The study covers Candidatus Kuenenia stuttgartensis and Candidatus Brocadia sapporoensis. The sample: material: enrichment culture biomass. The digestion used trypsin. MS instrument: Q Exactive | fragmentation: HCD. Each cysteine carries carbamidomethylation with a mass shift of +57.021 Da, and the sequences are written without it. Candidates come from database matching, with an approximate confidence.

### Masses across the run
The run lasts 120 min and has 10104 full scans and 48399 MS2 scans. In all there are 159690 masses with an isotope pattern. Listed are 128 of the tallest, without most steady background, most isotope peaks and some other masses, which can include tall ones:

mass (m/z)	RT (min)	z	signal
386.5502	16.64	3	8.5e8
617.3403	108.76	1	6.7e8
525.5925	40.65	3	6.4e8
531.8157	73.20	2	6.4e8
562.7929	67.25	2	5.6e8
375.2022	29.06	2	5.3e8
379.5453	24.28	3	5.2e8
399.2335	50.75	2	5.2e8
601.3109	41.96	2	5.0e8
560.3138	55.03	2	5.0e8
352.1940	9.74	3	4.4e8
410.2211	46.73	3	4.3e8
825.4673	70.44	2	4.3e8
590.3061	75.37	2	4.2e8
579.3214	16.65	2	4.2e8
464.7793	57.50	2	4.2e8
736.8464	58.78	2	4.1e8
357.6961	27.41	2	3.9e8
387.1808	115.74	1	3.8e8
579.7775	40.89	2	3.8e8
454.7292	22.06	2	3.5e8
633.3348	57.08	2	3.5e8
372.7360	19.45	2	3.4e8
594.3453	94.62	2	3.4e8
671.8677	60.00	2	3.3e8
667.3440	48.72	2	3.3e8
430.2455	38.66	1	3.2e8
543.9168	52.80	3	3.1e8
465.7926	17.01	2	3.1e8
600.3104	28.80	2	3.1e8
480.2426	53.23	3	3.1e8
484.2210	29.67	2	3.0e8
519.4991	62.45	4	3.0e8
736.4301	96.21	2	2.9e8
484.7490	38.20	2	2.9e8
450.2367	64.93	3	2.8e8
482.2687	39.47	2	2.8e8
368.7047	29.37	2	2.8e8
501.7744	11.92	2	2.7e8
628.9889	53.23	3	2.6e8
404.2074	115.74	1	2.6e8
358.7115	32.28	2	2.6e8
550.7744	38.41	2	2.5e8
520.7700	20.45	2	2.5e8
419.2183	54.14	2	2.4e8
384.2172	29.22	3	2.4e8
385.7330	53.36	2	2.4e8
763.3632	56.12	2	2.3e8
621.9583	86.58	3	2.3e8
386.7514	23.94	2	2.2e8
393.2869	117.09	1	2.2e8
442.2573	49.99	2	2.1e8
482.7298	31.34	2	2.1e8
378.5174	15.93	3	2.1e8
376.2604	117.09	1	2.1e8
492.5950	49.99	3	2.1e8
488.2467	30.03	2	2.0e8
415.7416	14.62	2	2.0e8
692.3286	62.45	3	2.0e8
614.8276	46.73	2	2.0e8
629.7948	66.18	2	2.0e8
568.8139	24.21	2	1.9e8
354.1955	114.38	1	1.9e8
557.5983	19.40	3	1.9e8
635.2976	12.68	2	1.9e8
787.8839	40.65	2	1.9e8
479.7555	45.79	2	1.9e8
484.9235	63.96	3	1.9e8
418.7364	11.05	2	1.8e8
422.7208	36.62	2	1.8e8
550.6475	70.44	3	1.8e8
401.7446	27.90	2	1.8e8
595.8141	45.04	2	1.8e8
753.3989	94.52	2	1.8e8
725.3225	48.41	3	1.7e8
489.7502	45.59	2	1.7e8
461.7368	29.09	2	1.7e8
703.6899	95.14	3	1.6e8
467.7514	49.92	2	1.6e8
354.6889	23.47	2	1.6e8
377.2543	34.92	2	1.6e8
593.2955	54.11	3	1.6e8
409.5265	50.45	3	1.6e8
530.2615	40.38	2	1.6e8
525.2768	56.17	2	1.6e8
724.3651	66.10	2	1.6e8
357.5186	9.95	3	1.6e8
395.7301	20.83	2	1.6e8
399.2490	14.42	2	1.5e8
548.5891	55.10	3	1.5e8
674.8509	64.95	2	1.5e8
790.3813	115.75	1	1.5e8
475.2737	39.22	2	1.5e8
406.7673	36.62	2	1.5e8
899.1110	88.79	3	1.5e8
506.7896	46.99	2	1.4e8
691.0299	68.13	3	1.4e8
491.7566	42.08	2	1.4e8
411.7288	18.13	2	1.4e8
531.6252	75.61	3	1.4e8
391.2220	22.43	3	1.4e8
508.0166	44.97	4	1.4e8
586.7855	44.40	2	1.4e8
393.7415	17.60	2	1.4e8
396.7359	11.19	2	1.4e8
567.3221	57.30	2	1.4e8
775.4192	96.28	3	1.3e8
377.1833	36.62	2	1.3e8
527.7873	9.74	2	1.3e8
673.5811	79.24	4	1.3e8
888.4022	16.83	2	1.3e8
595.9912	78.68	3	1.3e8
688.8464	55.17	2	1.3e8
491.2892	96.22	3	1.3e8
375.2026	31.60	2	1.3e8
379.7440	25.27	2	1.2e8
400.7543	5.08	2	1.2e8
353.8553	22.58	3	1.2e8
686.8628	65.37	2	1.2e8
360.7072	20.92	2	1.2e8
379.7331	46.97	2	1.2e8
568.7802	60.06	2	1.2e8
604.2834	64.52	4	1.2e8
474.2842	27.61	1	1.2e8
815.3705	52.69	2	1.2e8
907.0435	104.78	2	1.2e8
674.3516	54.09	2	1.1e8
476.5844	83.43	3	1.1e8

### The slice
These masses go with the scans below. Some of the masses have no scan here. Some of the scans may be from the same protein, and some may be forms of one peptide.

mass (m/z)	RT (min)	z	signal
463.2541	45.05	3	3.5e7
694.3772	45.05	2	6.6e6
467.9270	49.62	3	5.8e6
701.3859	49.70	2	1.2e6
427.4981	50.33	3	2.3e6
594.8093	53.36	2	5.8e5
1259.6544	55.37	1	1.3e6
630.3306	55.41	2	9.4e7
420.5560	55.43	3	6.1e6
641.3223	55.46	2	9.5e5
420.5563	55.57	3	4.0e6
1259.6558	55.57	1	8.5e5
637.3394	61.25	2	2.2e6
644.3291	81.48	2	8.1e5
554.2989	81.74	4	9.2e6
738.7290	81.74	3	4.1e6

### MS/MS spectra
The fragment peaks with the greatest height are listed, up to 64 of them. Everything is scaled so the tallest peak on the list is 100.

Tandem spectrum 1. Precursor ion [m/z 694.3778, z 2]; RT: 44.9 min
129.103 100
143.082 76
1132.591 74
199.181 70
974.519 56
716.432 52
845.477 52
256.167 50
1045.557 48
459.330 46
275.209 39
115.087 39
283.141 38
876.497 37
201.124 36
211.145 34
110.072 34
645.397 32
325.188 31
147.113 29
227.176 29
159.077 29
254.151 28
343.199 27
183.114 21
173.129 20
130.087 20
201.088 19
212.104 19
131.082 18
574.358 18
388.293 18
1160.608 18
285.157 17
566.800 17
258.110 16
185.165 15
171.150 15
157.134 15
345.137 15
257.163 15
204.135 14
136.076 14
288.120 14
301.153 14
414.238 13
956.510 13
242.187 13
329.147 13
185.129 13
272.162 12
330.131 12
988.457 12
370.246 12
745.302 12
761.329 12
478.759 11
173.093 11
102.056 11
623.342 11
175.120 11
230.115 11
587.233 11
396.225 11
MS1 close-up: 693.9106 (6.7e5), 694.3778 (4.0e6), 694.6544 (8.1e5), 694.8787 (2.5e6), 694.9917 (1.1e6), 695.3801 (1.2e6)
Proposed sequence: AALSAEEAADALKK
Confidence: confident, 99%
Protein: Rhamnogalacturonan lyase domain-containing protein (kustd1699, Q1PZD9, Kuenenia stuttgartiensis)
Interpreted peaks: {"imm E": 102.056, "a2": 115.087, "y1-18": 129.103, "y1-17": 130.087, "internal SA-28": 131.082, "b2": 143.082, "y1": 147.113, "internal AL-28": 157.134, "internal SA": 159.077, "internal AE-28": 173.093, "internal LS-28": 173.129, "internal LS-18": 183.114, "internal AL": 185.129, "internal AE": 201.088, "internal LS": 201.124, "internal LK": 242.187, "internal ALS-18": 254.151, "b3": 256.167, "internal AAD": 258.110, "internal ALS": 272.162, "y2": 275.209, "internal SAE": 288.120, "b4-18": 325.188, "internal AADA": 329.147, "internal AEE": 330.131, "b4": 343.199, "y3": 388.293, "b5-18": 396.225, "b5": 414.238, "y4": 459.330, "y9-18^2": 478.759, "y11^2": 566.800, "y5": 574.358, "y12^2": 623.342, "y6": 645.397, "y7": 716.432, "y8": 845.477, "y9-18": 956.510, "y9": 974.519, "y10": 1045.557, "y11": 1132.591}

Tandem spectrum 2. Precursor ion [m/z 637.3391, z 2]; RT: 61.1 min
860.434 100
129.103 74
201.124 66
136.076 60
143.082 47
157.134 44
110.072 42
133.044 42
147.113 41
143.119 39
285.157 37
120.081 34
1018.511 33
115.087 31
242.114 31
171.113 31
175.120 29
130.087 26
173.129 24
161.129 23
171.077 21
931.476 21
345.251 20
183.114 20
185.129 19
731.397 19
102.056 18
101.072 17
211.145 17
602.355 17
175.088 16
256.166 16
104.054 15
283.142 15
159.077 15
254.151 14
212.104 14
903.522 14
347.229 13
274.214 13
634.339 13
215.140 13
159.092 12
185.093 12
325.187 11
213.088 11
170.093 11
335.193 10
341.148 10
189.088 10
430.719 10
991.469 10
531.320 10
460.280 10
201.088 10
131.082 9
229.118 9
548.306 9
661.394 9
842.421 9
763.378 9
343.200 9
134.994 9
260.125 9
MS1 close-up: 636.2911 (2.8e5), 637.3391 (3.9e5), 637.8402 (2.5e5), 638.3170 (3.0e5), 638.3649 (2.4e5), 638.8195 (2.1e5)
Proposed sequence: unknown

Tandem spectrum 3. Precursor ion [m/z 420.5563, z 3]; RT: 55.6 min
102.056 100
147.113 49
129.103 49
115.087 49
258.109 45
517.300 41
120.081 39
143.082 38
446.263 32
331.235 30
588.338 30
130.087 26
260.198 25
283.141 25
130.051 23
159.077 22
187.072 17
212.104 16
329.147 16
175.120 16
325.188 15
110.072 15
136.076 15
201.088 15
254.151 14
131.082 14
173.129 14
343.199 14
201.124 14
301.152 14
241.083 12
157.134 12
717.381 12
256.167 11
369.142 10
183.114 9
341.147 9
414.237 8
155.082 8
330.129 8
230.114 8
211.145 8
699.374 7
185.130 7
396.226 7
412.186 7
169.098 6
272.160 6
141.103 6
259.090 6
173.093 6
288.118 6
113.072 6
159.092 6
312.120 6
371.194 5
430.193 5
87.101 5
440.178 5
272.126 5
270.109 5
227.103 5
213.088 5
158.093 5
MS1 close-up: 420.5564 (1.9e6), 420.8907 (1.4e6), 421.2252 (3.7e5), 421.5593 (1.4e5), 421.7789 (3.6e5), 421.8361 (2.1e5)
Compared with scan 1, this peptide measures about 128.09 Da lighter. The peaks in common include that scan's b2, b3, b4, b5 and y1. Shifted by that mass: that scan's y3 to 260.198 (y2 here), y4 to 331.235 (y3 here), y5 to 446.263 (y4 here), y6 to 517.300 (y5 here), y7 to 588.338 (y6 here).
Proposed sequence: AALSAEEAADALK
Confidence: confident, 99%
Protein: Rhamnogalacturonan lyase domain-containing protein (kustd1699, Q1PZD9, Kuenenia stuttgartiensis)
Interpreted peaks: {"imm E": 102.056, "a2": 115.087, "y1-18": 129.103, "y1-17": 130.087, "b2": 143.082, "y1": 147.113, "internal ALS-18": 254.151, "b3": 256.167, "internal AAD": 258.109, "y2": 260.198, "internal SAE-18": 270.109, "internal EAA": 272.126, "internal ALS": 272.160, "internal SAE": 288.118, "internal AEE-18": 312.120, "b4-18": 325.188, "internal AADA": 329.147, "internal AEE": 330.129, "y3": 331.235, "b4": 343.199, "internal ADAL": 371.194, "b5-18": 396.226, "b5": 414.237, "y4": 446.263, "y5": 517.300, "y6": 588.338, "y7-18": 699.374, "y7": 717.381}

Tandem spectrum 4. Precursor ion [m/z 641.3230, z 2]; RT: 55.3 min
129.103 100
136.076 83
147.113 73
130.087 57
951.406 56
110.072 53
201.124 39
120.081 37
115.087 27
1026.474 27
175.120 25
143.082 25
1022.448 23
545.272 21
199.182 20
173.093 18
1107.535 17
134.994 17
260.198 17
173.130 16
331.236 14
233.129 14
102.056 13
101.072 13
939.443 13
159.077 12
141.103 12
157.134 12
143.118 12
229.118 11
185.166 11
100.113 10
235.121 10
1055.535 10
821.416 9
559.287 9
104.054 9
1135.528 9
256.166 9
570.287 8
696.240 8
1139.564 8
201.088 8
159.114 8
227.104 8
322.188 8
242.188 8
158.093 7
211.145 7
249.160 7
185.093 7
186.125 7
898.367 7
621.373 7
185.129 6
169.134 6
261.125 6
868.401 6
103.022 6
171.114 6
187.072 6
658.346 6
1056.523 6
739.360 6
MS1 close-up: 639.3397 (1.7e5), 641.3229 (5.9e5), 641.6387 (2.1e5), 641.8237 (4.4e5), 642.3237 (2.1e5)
Against scan 3, this peptide measures about 21.98 Da heavier. Recurring here: that scan's b2, b3, y1, y2 and y3. Moved by the same mass: scan 3's y7 to 739.360.
Proposed sequence: AALSAEEAADALK + a sodium ion in place of a proton (+21.982 Da) (site open)
Confidence: probable, 90%
Protein: Rhamnogalacturonan lyase domain-containing protein (kustd1699, Q1PZD9, Kuenenia stuttgartiensis)
Interpreted peaks: {"imm E": 102.056, "a2": 115.087, "y1-18": 129.103, "y1-17": 130.087, "b2": 143.082, "y1": 147.113, "y2-18": 242.188, "b3": 256.166, "y2": 260.198, "y3": 331.236, "y11^2": 570.287, "y7": 739.360, "y8": 868.401, "y9": 939.443, "b10": 951.406, "b11": 1022.448, "y10": 1026.474, "a12": 1107.535, "b12": 1135.528, "y11": 1139.564}

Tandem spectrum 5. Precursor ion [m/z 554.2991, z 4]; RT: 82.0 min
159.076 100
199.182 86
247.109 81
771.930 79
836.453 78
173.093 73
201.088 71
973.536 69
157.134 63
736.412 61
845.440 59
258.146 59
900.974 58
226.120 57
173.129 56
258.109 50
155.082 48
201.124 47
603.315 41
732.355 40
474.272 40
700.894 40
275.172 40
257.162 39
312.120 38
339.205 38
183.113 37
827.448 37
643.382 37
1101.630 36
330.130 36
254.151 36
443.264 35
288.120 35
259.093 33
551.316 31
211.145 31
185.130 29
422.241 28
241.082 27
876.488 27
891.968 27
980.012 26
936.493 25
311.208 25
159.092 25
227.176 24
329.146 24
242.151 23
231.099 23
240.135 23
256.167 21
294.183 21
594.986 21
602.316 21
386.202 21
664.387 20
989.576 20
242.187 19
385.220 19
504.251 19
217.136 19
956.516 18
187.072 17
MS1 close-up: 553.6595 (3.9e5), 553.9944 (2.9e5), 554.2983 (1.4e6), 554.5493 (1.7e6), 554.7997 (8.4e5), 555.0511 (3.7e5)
Relative to scan 1, this peptide measures about 826.43 Da heavier. Shared peaks include scan 1's b3. Shifted by that mass, divided by the ion's charge: scan 1's y1 to 973.536 (y8 here), y2 to 1101.630 (y9 here), y11^2 to 980.012 (y18^2 here).
Proposed sequence: AALSAEEAADALKKLEEAQQK
Confidence: confident, 99%
Protein: Rhamnogalacturonan lyase domain-containing protein (kustd1699, Q1PZD9, Kuenenia stuttgartiensis)
Interpreted peaks: {"b3": 256.167, "y2-18": 257.162, "internal AAD": 258.109, "y2-17": 258.146, "y2": 275.172, "internal SAE": 288.120, "internal AEE-18": 312.120, "internal EAQ": 329.146, "internal AEE": 330.130, "y3-18": 385.220, "y3-17": 386.202, "y4": 474.272, "y9^2": 551.316, "y5": 603.315, "y11^2": 643.382, "y12^2": 700.894, "y6": 732.355, "y13^2": 736.412, "y14^2": 771.930, "y15-18^2": 827.448, "y15^2": 836.453, "y7": 845.440, "y16-18^2": 891.968, "y16^2": 900.974, "y17^2": 936.493, "y8-17": 956.516, "y8": 973.536, "y18^2": 980.012, "y9": 1101.630}

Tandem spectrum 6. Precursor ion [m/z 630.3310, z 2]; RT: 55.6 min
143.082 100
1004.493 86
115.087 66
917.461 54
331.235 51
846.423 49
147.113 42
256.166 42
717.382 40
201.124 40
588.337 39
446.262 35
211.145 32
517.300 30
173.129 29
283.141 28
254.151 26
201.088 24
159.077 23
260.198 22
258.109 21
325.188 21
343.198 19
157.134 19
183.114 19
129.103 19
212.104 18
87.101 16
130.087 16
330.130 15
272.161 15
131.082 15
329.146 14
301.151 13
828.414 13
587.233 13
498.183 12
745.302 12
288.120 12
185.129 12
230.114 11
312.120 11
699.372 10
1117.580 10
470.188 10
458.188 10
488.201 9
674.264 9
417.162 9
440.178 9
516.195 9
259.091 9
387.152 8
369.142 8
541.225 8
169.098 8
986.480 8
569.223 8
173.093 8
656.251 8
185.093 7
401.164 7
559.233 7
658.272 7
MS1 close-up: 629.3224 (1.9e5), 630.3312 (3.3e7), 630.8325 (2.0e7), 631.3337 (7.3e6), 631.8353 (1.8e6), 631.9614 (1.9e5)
Same neutral mass as scan 3, at another charge and at about the same time. Shared peaks include that scan's b4, y1, y2, y3, y4, y5, y6 and y7.
Proposed sequence: AALSAEEAADALK
Confidence: confident, 99%
Protein: Rhamnogalacturonan lyase domain-containing protein (kustd1699, Q1PZD9, Kuenenia stuttgartiensis)
Interpreted peaks: {"a2": 115.087, "y1-18": 129.103, "y1-17": 130.087, "internal SA-28": 131.082, "b2": 143.082, "y1": 147.113, "internal AL-28": 157.134, "internal SA": 159.077, "internal AE-28": 173.093, "internal LS-28": 173.129, "internal LS-18": 183.114, "internal AL": 185.129, "internal AE": 201.088, "internal LS": 201.124, "internal ALS-18": 254.151, "b3": 256.166, "internal AAD": 258.109, "internal EE": 259.091, "y2": 260.198, "internal ALS": 272.161, "internal SAE": 288.120, "internal AEE-18": 312.120, "b4-18": 325.188, "internal AADA": 329.146, "internal AEE": 330.130, "y3": 331.235, "b4": 343.198, "internal EAAD": 387.152, "internal SAEE": 417.162, "y4": 446.262, "y5": 517.300, "y6": 588.337, "y7-18": 699.372, "y7": 717.382, "y8-18": 828.414, "y8": 846.423, "y9": 917.461, "y10-18": 986.480, "y10": 1004.493, "y11": 1117.580}

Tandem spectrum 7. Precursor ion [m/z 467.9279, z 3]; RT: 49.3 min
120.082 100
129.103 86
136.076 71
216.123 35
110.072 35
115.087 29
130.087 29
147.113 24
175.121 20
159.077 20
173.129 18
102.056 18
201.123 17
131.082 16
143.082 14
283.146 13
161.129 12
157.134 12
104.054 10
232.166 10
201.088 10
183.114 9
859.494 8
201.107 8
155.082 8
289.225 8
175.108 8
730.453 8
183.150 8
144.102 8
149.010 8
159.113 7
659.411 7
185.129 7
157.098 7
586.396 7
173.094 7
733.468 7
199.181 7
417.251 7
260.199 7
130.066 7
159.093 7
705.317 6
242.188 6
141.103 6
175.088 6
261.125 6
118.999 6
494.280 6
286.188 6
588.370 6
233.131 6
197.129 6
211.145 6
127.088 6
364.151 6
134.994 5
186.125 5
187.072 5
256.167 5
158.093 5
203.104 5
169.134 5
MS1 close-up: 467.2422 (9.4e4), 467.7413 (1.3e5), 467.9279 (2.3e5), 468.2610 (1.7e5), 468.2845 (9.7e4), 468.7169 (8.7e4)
Against scan 1, this peptide measures about 14.02 Da heavier. Shared peaks include scan 1's b2, b3 and y1. Moved by the same mass: scan 1's y2 to 289.225, y5 to 588.370, y6 to 659.411, y7 to 730.453, y8 to 859.494.
Proposed sequence: AALSAEEAADALK(+14.02)K
Confidence: probable, 85%
Competing matches: AALSAEEAAD(+14.02)ALKK (unlikely, 5%)
These differ only in where the modification sits.
Protein: Rhamnogalacturonan lyase domain-containing protein (kustd1699, Q1PZD9, Kuenenia stuttgartiensis)
Interpreted peaks, taking the likeliest candidate: {"imm E": 102.056, "a2": 115.087, "y1-18": 129.103, "y1-17": 130.087, "b2": 143.082, "y1": 147.113, "b3": 256.167, "y2": 289.225, "y5": 588.370, "y6": 659.411, "y7": 730.453, "y8": 859.494}

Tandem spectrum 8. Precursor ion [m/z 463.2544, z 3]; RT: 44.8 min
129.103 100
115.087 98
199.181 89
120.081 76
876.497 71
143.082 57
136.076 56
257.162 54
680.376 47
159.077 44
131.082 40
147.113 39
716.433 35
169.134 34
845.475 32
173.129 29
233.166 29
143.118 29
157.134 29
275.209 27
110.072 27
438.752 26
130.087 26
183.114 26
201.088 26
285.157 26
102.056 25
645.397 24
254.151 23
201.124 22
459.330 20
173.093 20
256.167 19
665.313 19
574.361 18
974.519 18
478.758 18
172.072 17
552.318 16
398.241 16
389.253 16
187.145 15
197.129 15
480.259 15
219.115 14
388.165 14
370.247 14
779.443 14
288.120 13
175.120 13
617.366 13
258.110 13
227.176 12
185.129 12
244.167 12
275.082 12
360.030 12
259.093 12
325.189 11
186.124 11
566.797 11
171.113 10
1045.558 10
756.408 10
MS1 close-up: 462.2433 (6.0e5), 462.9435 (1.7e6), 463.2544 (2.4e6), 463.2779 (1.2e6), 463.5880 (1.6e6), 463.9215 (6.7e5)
The same neutral mass as scan 1, in a different charge state and at about the same time. Recurring here: that scan's y4, y5, y6, y7, y8, y9, y10 and y11^2.
Proposed sequence: AALSAEEAADALKK
Confidence: confident, 99%
Protein: Rhamnogalacturonan lyase domain-containing protein (kustd1699, Q1PZD9, Kuenenia stuttgartiensis)
Interpreted peaks: {"imm E": 102.056, "a2": 115.087, "y1-18": 129.103, "y1-17": 130.087, "b2": 143.082, "y1": 147.113, "b3": 256.167, "internal AAD": 258.110, "y2": 275.209, "internal SAE": 288.120, "b4-18": 325.189, "y4": 459.330, "y9-18^2": 478.758, "y11^2": 566.797, "y5": 574.361, "y6": 645.397, "y7": 716.433, "y8": 845.475, "y9": 974.519, "y10": 1045.558}
Apparently also in the isolation window: IIGGGLPVGAYGGKK/3 at m/z 462.94, with b2 227.176, y4 389.253, b5 398.241, y5 552.318, y7 680.376, y8 779.443, y9 876.497

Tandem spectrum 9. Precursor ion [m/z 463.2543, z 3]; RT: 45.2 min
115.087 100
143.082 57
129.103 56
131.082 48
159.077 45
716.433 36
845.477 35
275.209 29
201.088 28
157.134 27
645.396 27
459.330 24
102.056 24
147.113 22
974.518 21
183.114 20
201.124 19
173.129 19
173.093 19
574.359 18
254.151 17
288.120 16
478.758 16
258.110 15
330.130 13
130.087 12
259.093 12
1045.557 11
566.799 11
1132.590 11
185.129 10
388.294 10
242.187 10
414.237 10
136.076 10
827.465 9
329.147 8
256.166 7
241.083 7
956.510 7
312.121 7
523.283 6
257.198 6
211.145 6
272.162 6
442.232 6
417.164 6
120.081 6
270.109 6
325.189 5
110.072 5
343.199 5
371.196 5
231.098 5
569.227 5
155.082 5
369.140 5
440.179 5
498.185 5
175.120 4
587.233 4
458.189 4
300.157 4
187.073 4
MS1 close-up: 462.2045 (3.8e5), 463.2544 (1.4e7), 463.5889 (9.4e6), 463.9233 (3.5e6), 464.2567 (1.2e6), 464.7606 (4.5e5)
The same neutral mass as scan 1, at another charge and at about the same time. The peaks in common include that scan's y5, y6, y7, y8, y9, y10, y11 and y11^2.
Proposed sequence: AALSAEEAADALKK
Confidence: confident, 99%
Protein: Rhamnogalacturonan lyase domain-containing protein (kustd1699, Q1PZD9, Kuenenia stuttgartiensis)
Interpreted peaks: {"imm E": 102.056, "a2": 115.087, "y1-18": 129.103, "y1-17": 130.087, "internal SA-28": 131.082, "b2": 143.082, "y1": 147.113, "internal AL-28": 157.134, "internal SA": 159.077, "internal AE-28": 173.093, "internal LS-28": 173.129, "internal LS-18": 183.114, "internal AL": 185.129, "internal AD": 187.073, "internal AE": 201.088, "internal LS": 201.124, "internal EE-28": 231.098, "internal EE-18": 241.083, "internal LK": 242.187, "internal ALS-18": 254.151, "b3": 256.166, "y2-18": 257.198, "internal AAD": 258.110, "internal EE": 259.093, "internal SAE-18": 270.109, "internal ALS": 272.162, "y2": 275.209, "internal SAE": 288.120, "internal DAL": 300.157, "internal AEE-18": 312.121, "b4-18": 325.189, "internal AADA": 329.147, "internal AEE": 330.130, "b4": 343.199, "internal ADAL": 371.196, "y3": 388.294, "b5": 414.237, "internal SAEE": 417.164, "y4": 459.330, "y9-18^2": 478.758, "y10^2": 523.283, "y11^2": 566.799, "y5": 574.359, "y6": 645.396, "y7": 716.433, "y8-18": 827.465, "y8": 845.477, "y9-18": 956.510, "y9": 974.518, "y10": 1045.557, "y11": 1132.590}

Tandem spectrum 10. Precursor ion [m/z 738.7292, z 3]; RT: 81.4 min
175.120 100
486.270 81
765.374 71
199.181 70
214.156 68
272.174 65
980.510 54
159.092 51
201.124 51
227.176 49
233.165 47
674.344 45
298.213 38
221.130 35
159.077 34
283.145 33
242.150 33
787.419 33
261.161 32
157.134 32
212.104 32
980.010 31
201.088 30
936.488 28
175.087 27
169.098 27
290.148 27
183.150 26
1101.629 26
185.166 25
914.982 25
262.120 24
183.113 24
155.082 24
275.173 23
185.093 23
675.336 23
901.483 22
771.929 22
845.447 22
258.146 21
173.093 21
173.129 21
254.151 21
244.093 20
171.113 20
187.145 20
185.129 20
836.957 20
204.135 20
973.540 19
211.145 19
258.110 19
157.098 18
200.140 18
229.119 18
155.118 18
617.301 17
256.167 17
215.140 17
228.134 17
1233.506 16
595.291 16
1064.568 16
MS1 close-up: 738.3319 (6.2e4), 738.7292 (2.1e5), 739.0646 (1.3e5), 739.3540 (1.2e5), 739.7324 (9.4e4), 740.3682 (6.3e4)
The same neutral mass as scan 5, in a different charge state. Shared peaks include scan 5's b3, y2, y7, y8, y9, y14^2, y17^2 and y18^2.
Proposed sequence: AALSAEEAADALKKLEEAQQK
Confidence: probable, 90%
Protein: Rhamnogalacturonan lyase domain-containing protein (kustd1699, Q1PZD9, Kuenenia stuttgartiensis)
Interpreted peaks: {"b3": 256.167, "y2-17": 258.146, "y2": 275.173, "y14^2": 771.929, "y7": 845.447, "y17^2": 936.488, "y8": 973.540, "y18^2": 980.010, "y18^2 M+1": 980.510, "y9": 1101.629}

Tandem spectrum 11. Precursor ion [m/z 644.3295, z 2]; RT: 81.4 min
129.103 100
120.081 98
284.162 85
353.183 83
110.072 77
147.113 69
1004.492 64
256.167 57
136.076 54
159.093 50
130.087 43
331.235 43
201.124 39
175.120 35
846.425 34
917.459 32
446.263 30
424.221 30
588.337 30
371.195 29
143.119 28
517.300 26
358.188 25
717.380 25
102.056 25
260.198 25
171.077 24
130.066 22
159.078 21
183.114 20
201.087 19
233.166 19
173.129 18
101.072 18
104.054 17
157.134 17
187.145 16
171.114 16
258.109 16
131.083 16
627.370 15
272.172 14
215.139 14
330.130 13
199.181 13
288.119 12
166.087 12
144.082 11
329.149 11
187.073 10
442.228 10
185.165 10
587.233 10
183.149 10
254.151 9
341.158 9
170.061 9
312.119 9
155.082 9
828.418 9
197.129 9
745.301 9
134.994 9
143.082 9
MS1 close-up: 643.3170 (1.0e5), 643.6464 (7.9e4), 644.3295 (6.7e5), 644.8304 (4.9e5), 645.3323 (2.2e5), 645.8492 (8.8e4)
Against scan 6, this peptide measures about 28.00 Da heavier. Shared peaks include that scan's y3, y4, y5, y6, y7, y8, y9 and y10. Shifted by that mass: scan 6's b2 to 171.077, b3 to 284.162, b4 to 371.195.
Proposed sequence: (+27.99)-AALSAEEAADALK
Confidence: probable, 90%
Protein: Rhamnogalacturonan lyase domain-containing protein (kustd1699, Q1PZD9, Kuenenia stuttgartiensis)
Interpreted peaks: {"imm E": 102.056, "y1-18": 129.103, "y1-17": 130.087, "internal SA-28": 131.083, "a2": 143.082, "y1": 147.113, "internal SA": 159.078, "b2": 171.077, "internal LS-28": 173.129, "internal LS-18": 183.114, "internal AD": 187.073, "internal AE": 201.087, "internal LS": 201.124, "a3": 256.167, "internal AAD": 258.109, "y2": 260.198, "b3": 284.162, "internal SAE": 288.119, "internal AEE-18": 312.119, "internal AADA": 329.149, "internal AEE": 330.130, "y3": 331.235, "b4-18": 353.183, "b4": 371.195, "b5-18": 424.221, "b5": 442.228, "y4": 446.263, "y5": 517.300, "y6": 588.337, "y7": 717.380, "y8-18": 828.418, "y8": 846.425, "y9": 917.459, "y10": 1004.492}

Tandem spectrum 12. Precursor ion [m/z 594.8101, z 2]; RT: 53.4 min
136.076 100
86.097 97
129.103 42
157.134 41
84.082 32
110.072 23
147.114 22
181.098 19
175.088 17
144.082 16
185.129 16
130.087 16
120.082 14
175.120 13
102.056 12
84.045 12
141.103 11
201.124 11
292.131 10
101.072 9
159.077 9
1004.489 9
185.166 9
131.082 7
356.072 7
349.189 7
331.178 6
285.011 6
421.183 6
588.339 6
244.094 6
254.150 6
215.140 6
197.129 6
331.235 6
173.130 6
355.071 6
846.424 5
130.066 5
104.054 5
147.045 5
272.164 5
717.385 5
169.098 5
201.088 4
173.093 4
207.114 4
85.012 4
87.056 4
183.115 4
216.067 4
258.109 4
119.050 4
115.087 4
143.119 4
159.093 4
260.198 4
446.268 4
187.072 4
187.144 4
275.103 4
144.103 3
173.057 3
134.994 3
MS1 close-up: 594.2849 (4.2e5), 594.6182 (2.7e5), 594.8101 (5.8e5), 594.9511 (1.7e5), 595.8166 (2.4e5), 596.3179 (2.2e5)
Relative to scan 3, this peptide measures about 71.04 Da lighter. Recurring here: that scan's y1, y2, y3, y4, y6 and y7. Moved by the same mass: that scan's b3 to 185.129 (b2 here), b4 to 272.164 (b3 here).
Proposed sequence: ALSAEEAADALK
Confidence: confident, 99%
Protein: Rhamnogalacturonan lyase domain-containing protein (kustd1699, Q1PZD9, Kuenenia stuttgartiensis)
Interpreted peaks: {"imm E-18": 84.045, "imm K-17": 84.082, "imm L/I": 86.097, "imm E": 102.056, "y1-18": 129.103, "y1-17": 130.087, "y1": 147.114, "a2": 157.134, "b2": 185.129, "b3-18": 254.150, "internal AAD": 258.109, "y2": 260.198, "b3": 272.164, "y3": 331.235, "y4": 446.268, "y6": 588.339, "y7": 717.385, "y8": 846.424, "y10": 1004.489}

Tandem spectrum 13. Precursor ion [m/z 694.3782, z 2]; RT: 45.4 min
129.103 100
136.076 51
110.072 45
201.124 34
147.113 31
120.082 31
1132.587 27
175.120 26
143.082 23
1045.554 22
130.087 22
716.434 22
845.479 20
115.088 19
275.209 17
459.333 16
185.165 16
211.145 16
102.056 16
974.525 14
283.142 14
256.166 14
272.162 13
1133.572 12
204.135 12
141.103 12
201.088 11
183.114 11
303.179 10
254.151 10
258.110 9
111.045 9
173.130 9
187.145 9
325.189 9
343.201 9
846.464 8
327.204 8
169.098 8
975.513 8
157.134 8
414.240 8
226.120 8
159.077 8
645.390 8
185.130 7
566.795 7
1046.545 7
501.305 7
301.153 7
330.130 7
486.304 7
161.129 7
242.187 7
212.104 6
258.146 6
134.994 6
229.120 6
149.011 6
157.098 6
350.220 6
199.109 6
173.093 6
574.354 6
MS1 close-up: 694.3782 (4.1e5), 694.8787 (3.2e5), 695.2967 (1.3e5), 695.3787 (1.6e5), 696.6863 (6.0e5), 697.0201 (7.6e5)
The same neutral mass as scan 8, at another charge. Shared peaks include scan 8's y4, y5, y6, y7, y8, y9, y10 and y11^2.
Proposed sequence: AALSAEEAADALKK
Confidence: confident, 99%
Protein: Rhamnogalacturonan lyase domain-containing protein (kustd1699, Q1PZD9, Kuenenia stuttgartiensis)
Interpreted peaks: {"imm E": 102.056, "a2": 115.088, "y1-18": 129.103, "y1-17": 130.087, "b2": 143.082, "y1": 147.113, "internal ALS-18": 254.151, "b3": 256.166, "internal AAD": 258.110, "internal ALS": 272.162, "y2": 275.209, "b4-18": 325.189, "internal AEE": 330.130, "b4": 343.201, "b5": 414.240, "y4": 459.333, "y11^2": 566.795, "y5": 574.354, "y6": 645.390, "y7": 716.434, "y8": 845.479, "y9": 974.525, "y10": 1045.554, "y11": 1132.587}

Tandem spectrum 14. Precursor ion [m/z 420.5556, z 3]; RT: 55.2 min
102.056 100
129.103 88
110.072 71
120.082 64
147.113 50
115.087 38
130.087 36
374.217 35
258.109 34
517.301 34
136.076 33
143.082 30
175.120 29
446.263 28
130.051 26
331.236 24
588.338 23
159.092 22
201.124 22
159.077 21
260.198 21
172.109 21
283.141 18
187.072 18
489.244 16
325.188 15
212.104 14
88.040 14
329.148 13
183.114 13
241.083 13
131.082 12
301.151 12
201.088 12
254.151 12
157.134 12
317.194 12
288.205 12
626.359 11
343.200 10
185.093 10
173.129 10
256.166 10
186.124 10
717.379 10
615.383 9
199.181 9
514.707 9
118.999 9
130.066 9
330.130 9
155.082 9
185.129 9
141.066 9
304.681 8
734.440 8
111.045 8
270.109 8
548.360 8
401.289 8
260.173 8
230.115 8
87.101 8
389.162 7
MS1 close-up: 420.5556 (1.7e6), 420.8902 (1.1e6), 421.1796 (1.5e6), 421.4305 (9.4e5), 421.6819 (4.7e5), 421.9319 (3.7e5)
Same precursor as scan 3 and at about the same time. Shared peaks include that scan's b4, y1, y2, y3, y4, y5, y6 and y7.
Proposed sequence: AALSAEEAADALK
Confidence: confident, 99%
Protein: Rhamnogalacturonan lyase domain-containing protein (kustd1699, Q1PZD9, Kuenenia stuttgartiensis)
Interpreted peaks: {"imm D": 88.040, "imm E": 102.056, "a2": 115.087, "y1-18": 129.103, "y1-17": 130.087, "b2": 143.082, "y1": 147.113, "b3": 256.166, "internal AAD": 258.109, "y2": 260.198, "b4-18": 325.188, "internal AADA": 329.148, "internal AEE": 330.130, "y3": 331.236, "b4": 343.200, "y4": 446.263, "y5": 517.301, "y6": 588.338, "y7": 717.379}

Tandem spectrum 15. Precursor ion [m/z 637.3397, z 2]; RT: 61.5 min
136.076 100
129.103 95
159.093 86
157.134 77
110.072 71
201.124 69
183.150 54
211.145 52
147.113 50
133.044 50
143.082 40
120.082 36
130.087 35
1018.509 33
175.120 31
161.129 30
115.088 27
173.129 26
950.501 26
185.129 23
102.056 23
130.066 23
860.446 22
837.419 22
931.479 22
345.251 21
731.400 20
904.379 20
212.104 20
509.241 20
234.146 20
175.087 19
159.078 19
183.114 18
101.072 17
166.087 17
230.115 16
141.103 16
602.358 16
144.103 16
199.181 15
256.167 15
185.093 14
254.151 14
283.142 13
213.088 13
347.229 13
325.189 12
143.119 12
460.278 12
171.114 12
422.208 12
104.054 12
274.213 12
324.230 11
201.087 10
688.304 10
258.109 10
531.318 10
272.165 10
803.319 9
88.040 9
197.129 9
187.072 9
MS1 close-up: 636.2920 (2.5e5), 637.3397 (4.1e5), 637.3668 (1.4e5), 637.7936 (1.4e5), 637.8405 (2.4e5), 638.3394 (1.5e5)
Proposed sequence: not identified

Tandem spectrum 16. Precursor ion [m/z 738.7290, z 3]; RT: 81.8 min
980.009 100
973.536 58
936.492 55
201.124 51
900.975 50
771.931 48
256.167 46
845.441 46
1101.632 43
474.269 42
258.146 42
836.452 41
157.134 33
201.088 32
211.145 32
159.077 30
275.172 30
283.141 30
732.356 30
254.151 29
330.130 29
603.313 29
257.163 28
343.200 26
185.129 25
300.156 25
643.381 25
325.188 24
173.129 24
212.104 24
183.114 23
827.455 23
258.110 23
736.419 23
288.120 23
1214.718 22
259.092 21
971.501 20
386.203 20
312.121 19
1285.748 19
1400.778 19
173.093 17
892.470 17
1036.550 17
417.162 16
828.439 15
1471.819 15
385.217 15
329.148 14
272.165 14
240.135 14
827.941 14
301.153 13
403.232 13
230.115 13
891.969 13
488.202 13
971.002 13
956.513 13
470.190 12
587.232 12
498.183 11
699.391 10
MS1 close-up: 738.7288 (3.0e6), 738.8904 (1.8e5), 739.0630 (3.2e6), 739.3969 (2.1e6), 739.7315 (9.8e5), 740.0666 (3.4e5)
Same precursor as scan 10 and at about the same time. Shared peaks include scan 10's b3, y2, y7, y8, y9, y14^2, y17^2 and y18^2.
Proposed sequence: AALSAEEAADALKKLEEAQQK
Confidence: confident, 99%
Protein: Rhamnogalacturonan lyase domain-containing protein (kustd1699, Q1PZD9, Kuenenia stuttgartiensis)
Interpreted peaks: {"internal AL-28": 157.134, "internal SA": 159.077, "internal AE-28": 173.093, "internal LS-28": 173.129, "internal LS-18": 183.114, "internal AL": 185.129, "internal AE": 201.088, "internal LS": 201.124, "b3": 256.167, "y2-18": 257.163, "internal AAD": 258.110, "y2-17": 258.146, "internal EE": 259.092, "y2": 275.172, "internal SAE": 288.120, "internal DAL": 300.156, "internal AEE-18": 312.121, "b4-18": 325.188, "internal EAQ": 329.148, "internal AEE": 330.130, "b4": 343.200, "y3-17": 386.203, "y3": 403.232, "internal SAEE": 417.162, "y4": 474.269, "y5": 603.313, "y11^2": 643.381, "y6": 732.356, "y13^2": 736.419, "y14^2": 771.931, "y15-18^2": 827.455, "y15-17^2": 827.941, "y15-17^2 M+1": 828.439, "y15^2": 836.452, "y7": 845.441, "y16-18^2": 891.969, "y16-17^2": 892.470, "y16^2": 900.975, "y17^2": 936.492, "y8-17": 956.513, "y18-18^2": 971.002, "y18-17^2": 971.501, "y8": 973.536, "y18^2": 980.009, "y19^2": 1036.550, "y9": 1101.632, "y10": 1214.718, "y11": 1285.748, "y12": 1400.778, "y13": 1471.819}

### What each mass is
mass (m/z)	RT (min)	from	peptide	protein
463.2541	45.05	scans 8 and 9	AALSAEEAADALKK	Rhamnogalacturonan lyase domain-containing protein (Q1PZD9)
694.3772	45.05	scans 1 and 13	AALSAEEAADALKK	Rhamnogalacturonan lyase domain-containing protein (Q1PZD9)
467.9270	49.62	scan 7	AALSAEEAADALK(+14.02)K (site uncertain)	Rhamnogalacturonan lyase domain-containing protein (Q1PZD9)
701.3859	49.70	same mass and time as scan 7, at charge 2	AALSAEEAADALK(+14.02)K (site uncertain)	Rhamnogalacturonan lyase domain-containing protein (Q1PZD9)
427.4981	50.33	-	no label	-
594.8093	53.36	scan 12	ALSAEEAADALK	Rhamnogalacturonan lyase domain-containing protein (Q1PZD9)
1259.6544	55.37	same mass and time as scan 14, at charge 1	AALSAEEAADALK	Rhamnogalacturonan lyase domain-containing protein (Q1PZD9)
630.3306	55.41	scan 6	AALSAEEAADALK	Rhamnogalacturonan lyase domain-containing protein (Q1PZD9)
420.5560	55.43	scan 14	AALSAEEAADALK	Rhamnogalacturonan lyase domain-containing protein (Q1PZD9)
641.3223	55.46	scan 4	AALSAEEAADALK, carrying a sodium ion in place of a proton (+21.982 Da) at an undetermined site	Rhamnogalacturonan lyase domain-containing protein (Q1PZD9)
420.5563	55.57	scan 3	AALSAEEAADALK	Rhamnogalacturonan lyase domain-containing protein (Q1PZD9)
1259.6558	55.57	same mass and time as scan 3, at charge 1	AALSAEEAADALK	Rhamnogalacturonan lyase domain-containing protein (Q1PZD9)
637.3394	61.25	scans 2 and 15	no label	-
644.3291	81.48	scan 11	(+27.99)-AALSAEEAADALK	Rhamnogalacturonan lyase domain-containing protein (Q1PZD9)
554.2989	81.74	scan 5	AALSAEEAADALKKLEEAQQK	Rhamnogalacturonan lyase domain-containing protein (Q1PZD9)
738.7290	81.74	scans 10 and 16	AALSAEEAADALKKLEEAQQK	Rhamnogalacturonan lyase domain-containing protein (Q1PZD9)

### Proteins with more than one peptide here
- Scans 1, 3, 4, 5, 6, 7, 8, 9, 10, 11, 12, 13, 14 and 16: 4 peptides of Rhamnogalacturonan lyase domain-containing protein (kustd1699, Q1PZD9, Kuenenia stuttgartiensis). These scans cover residues 52-72 of its 263 residues.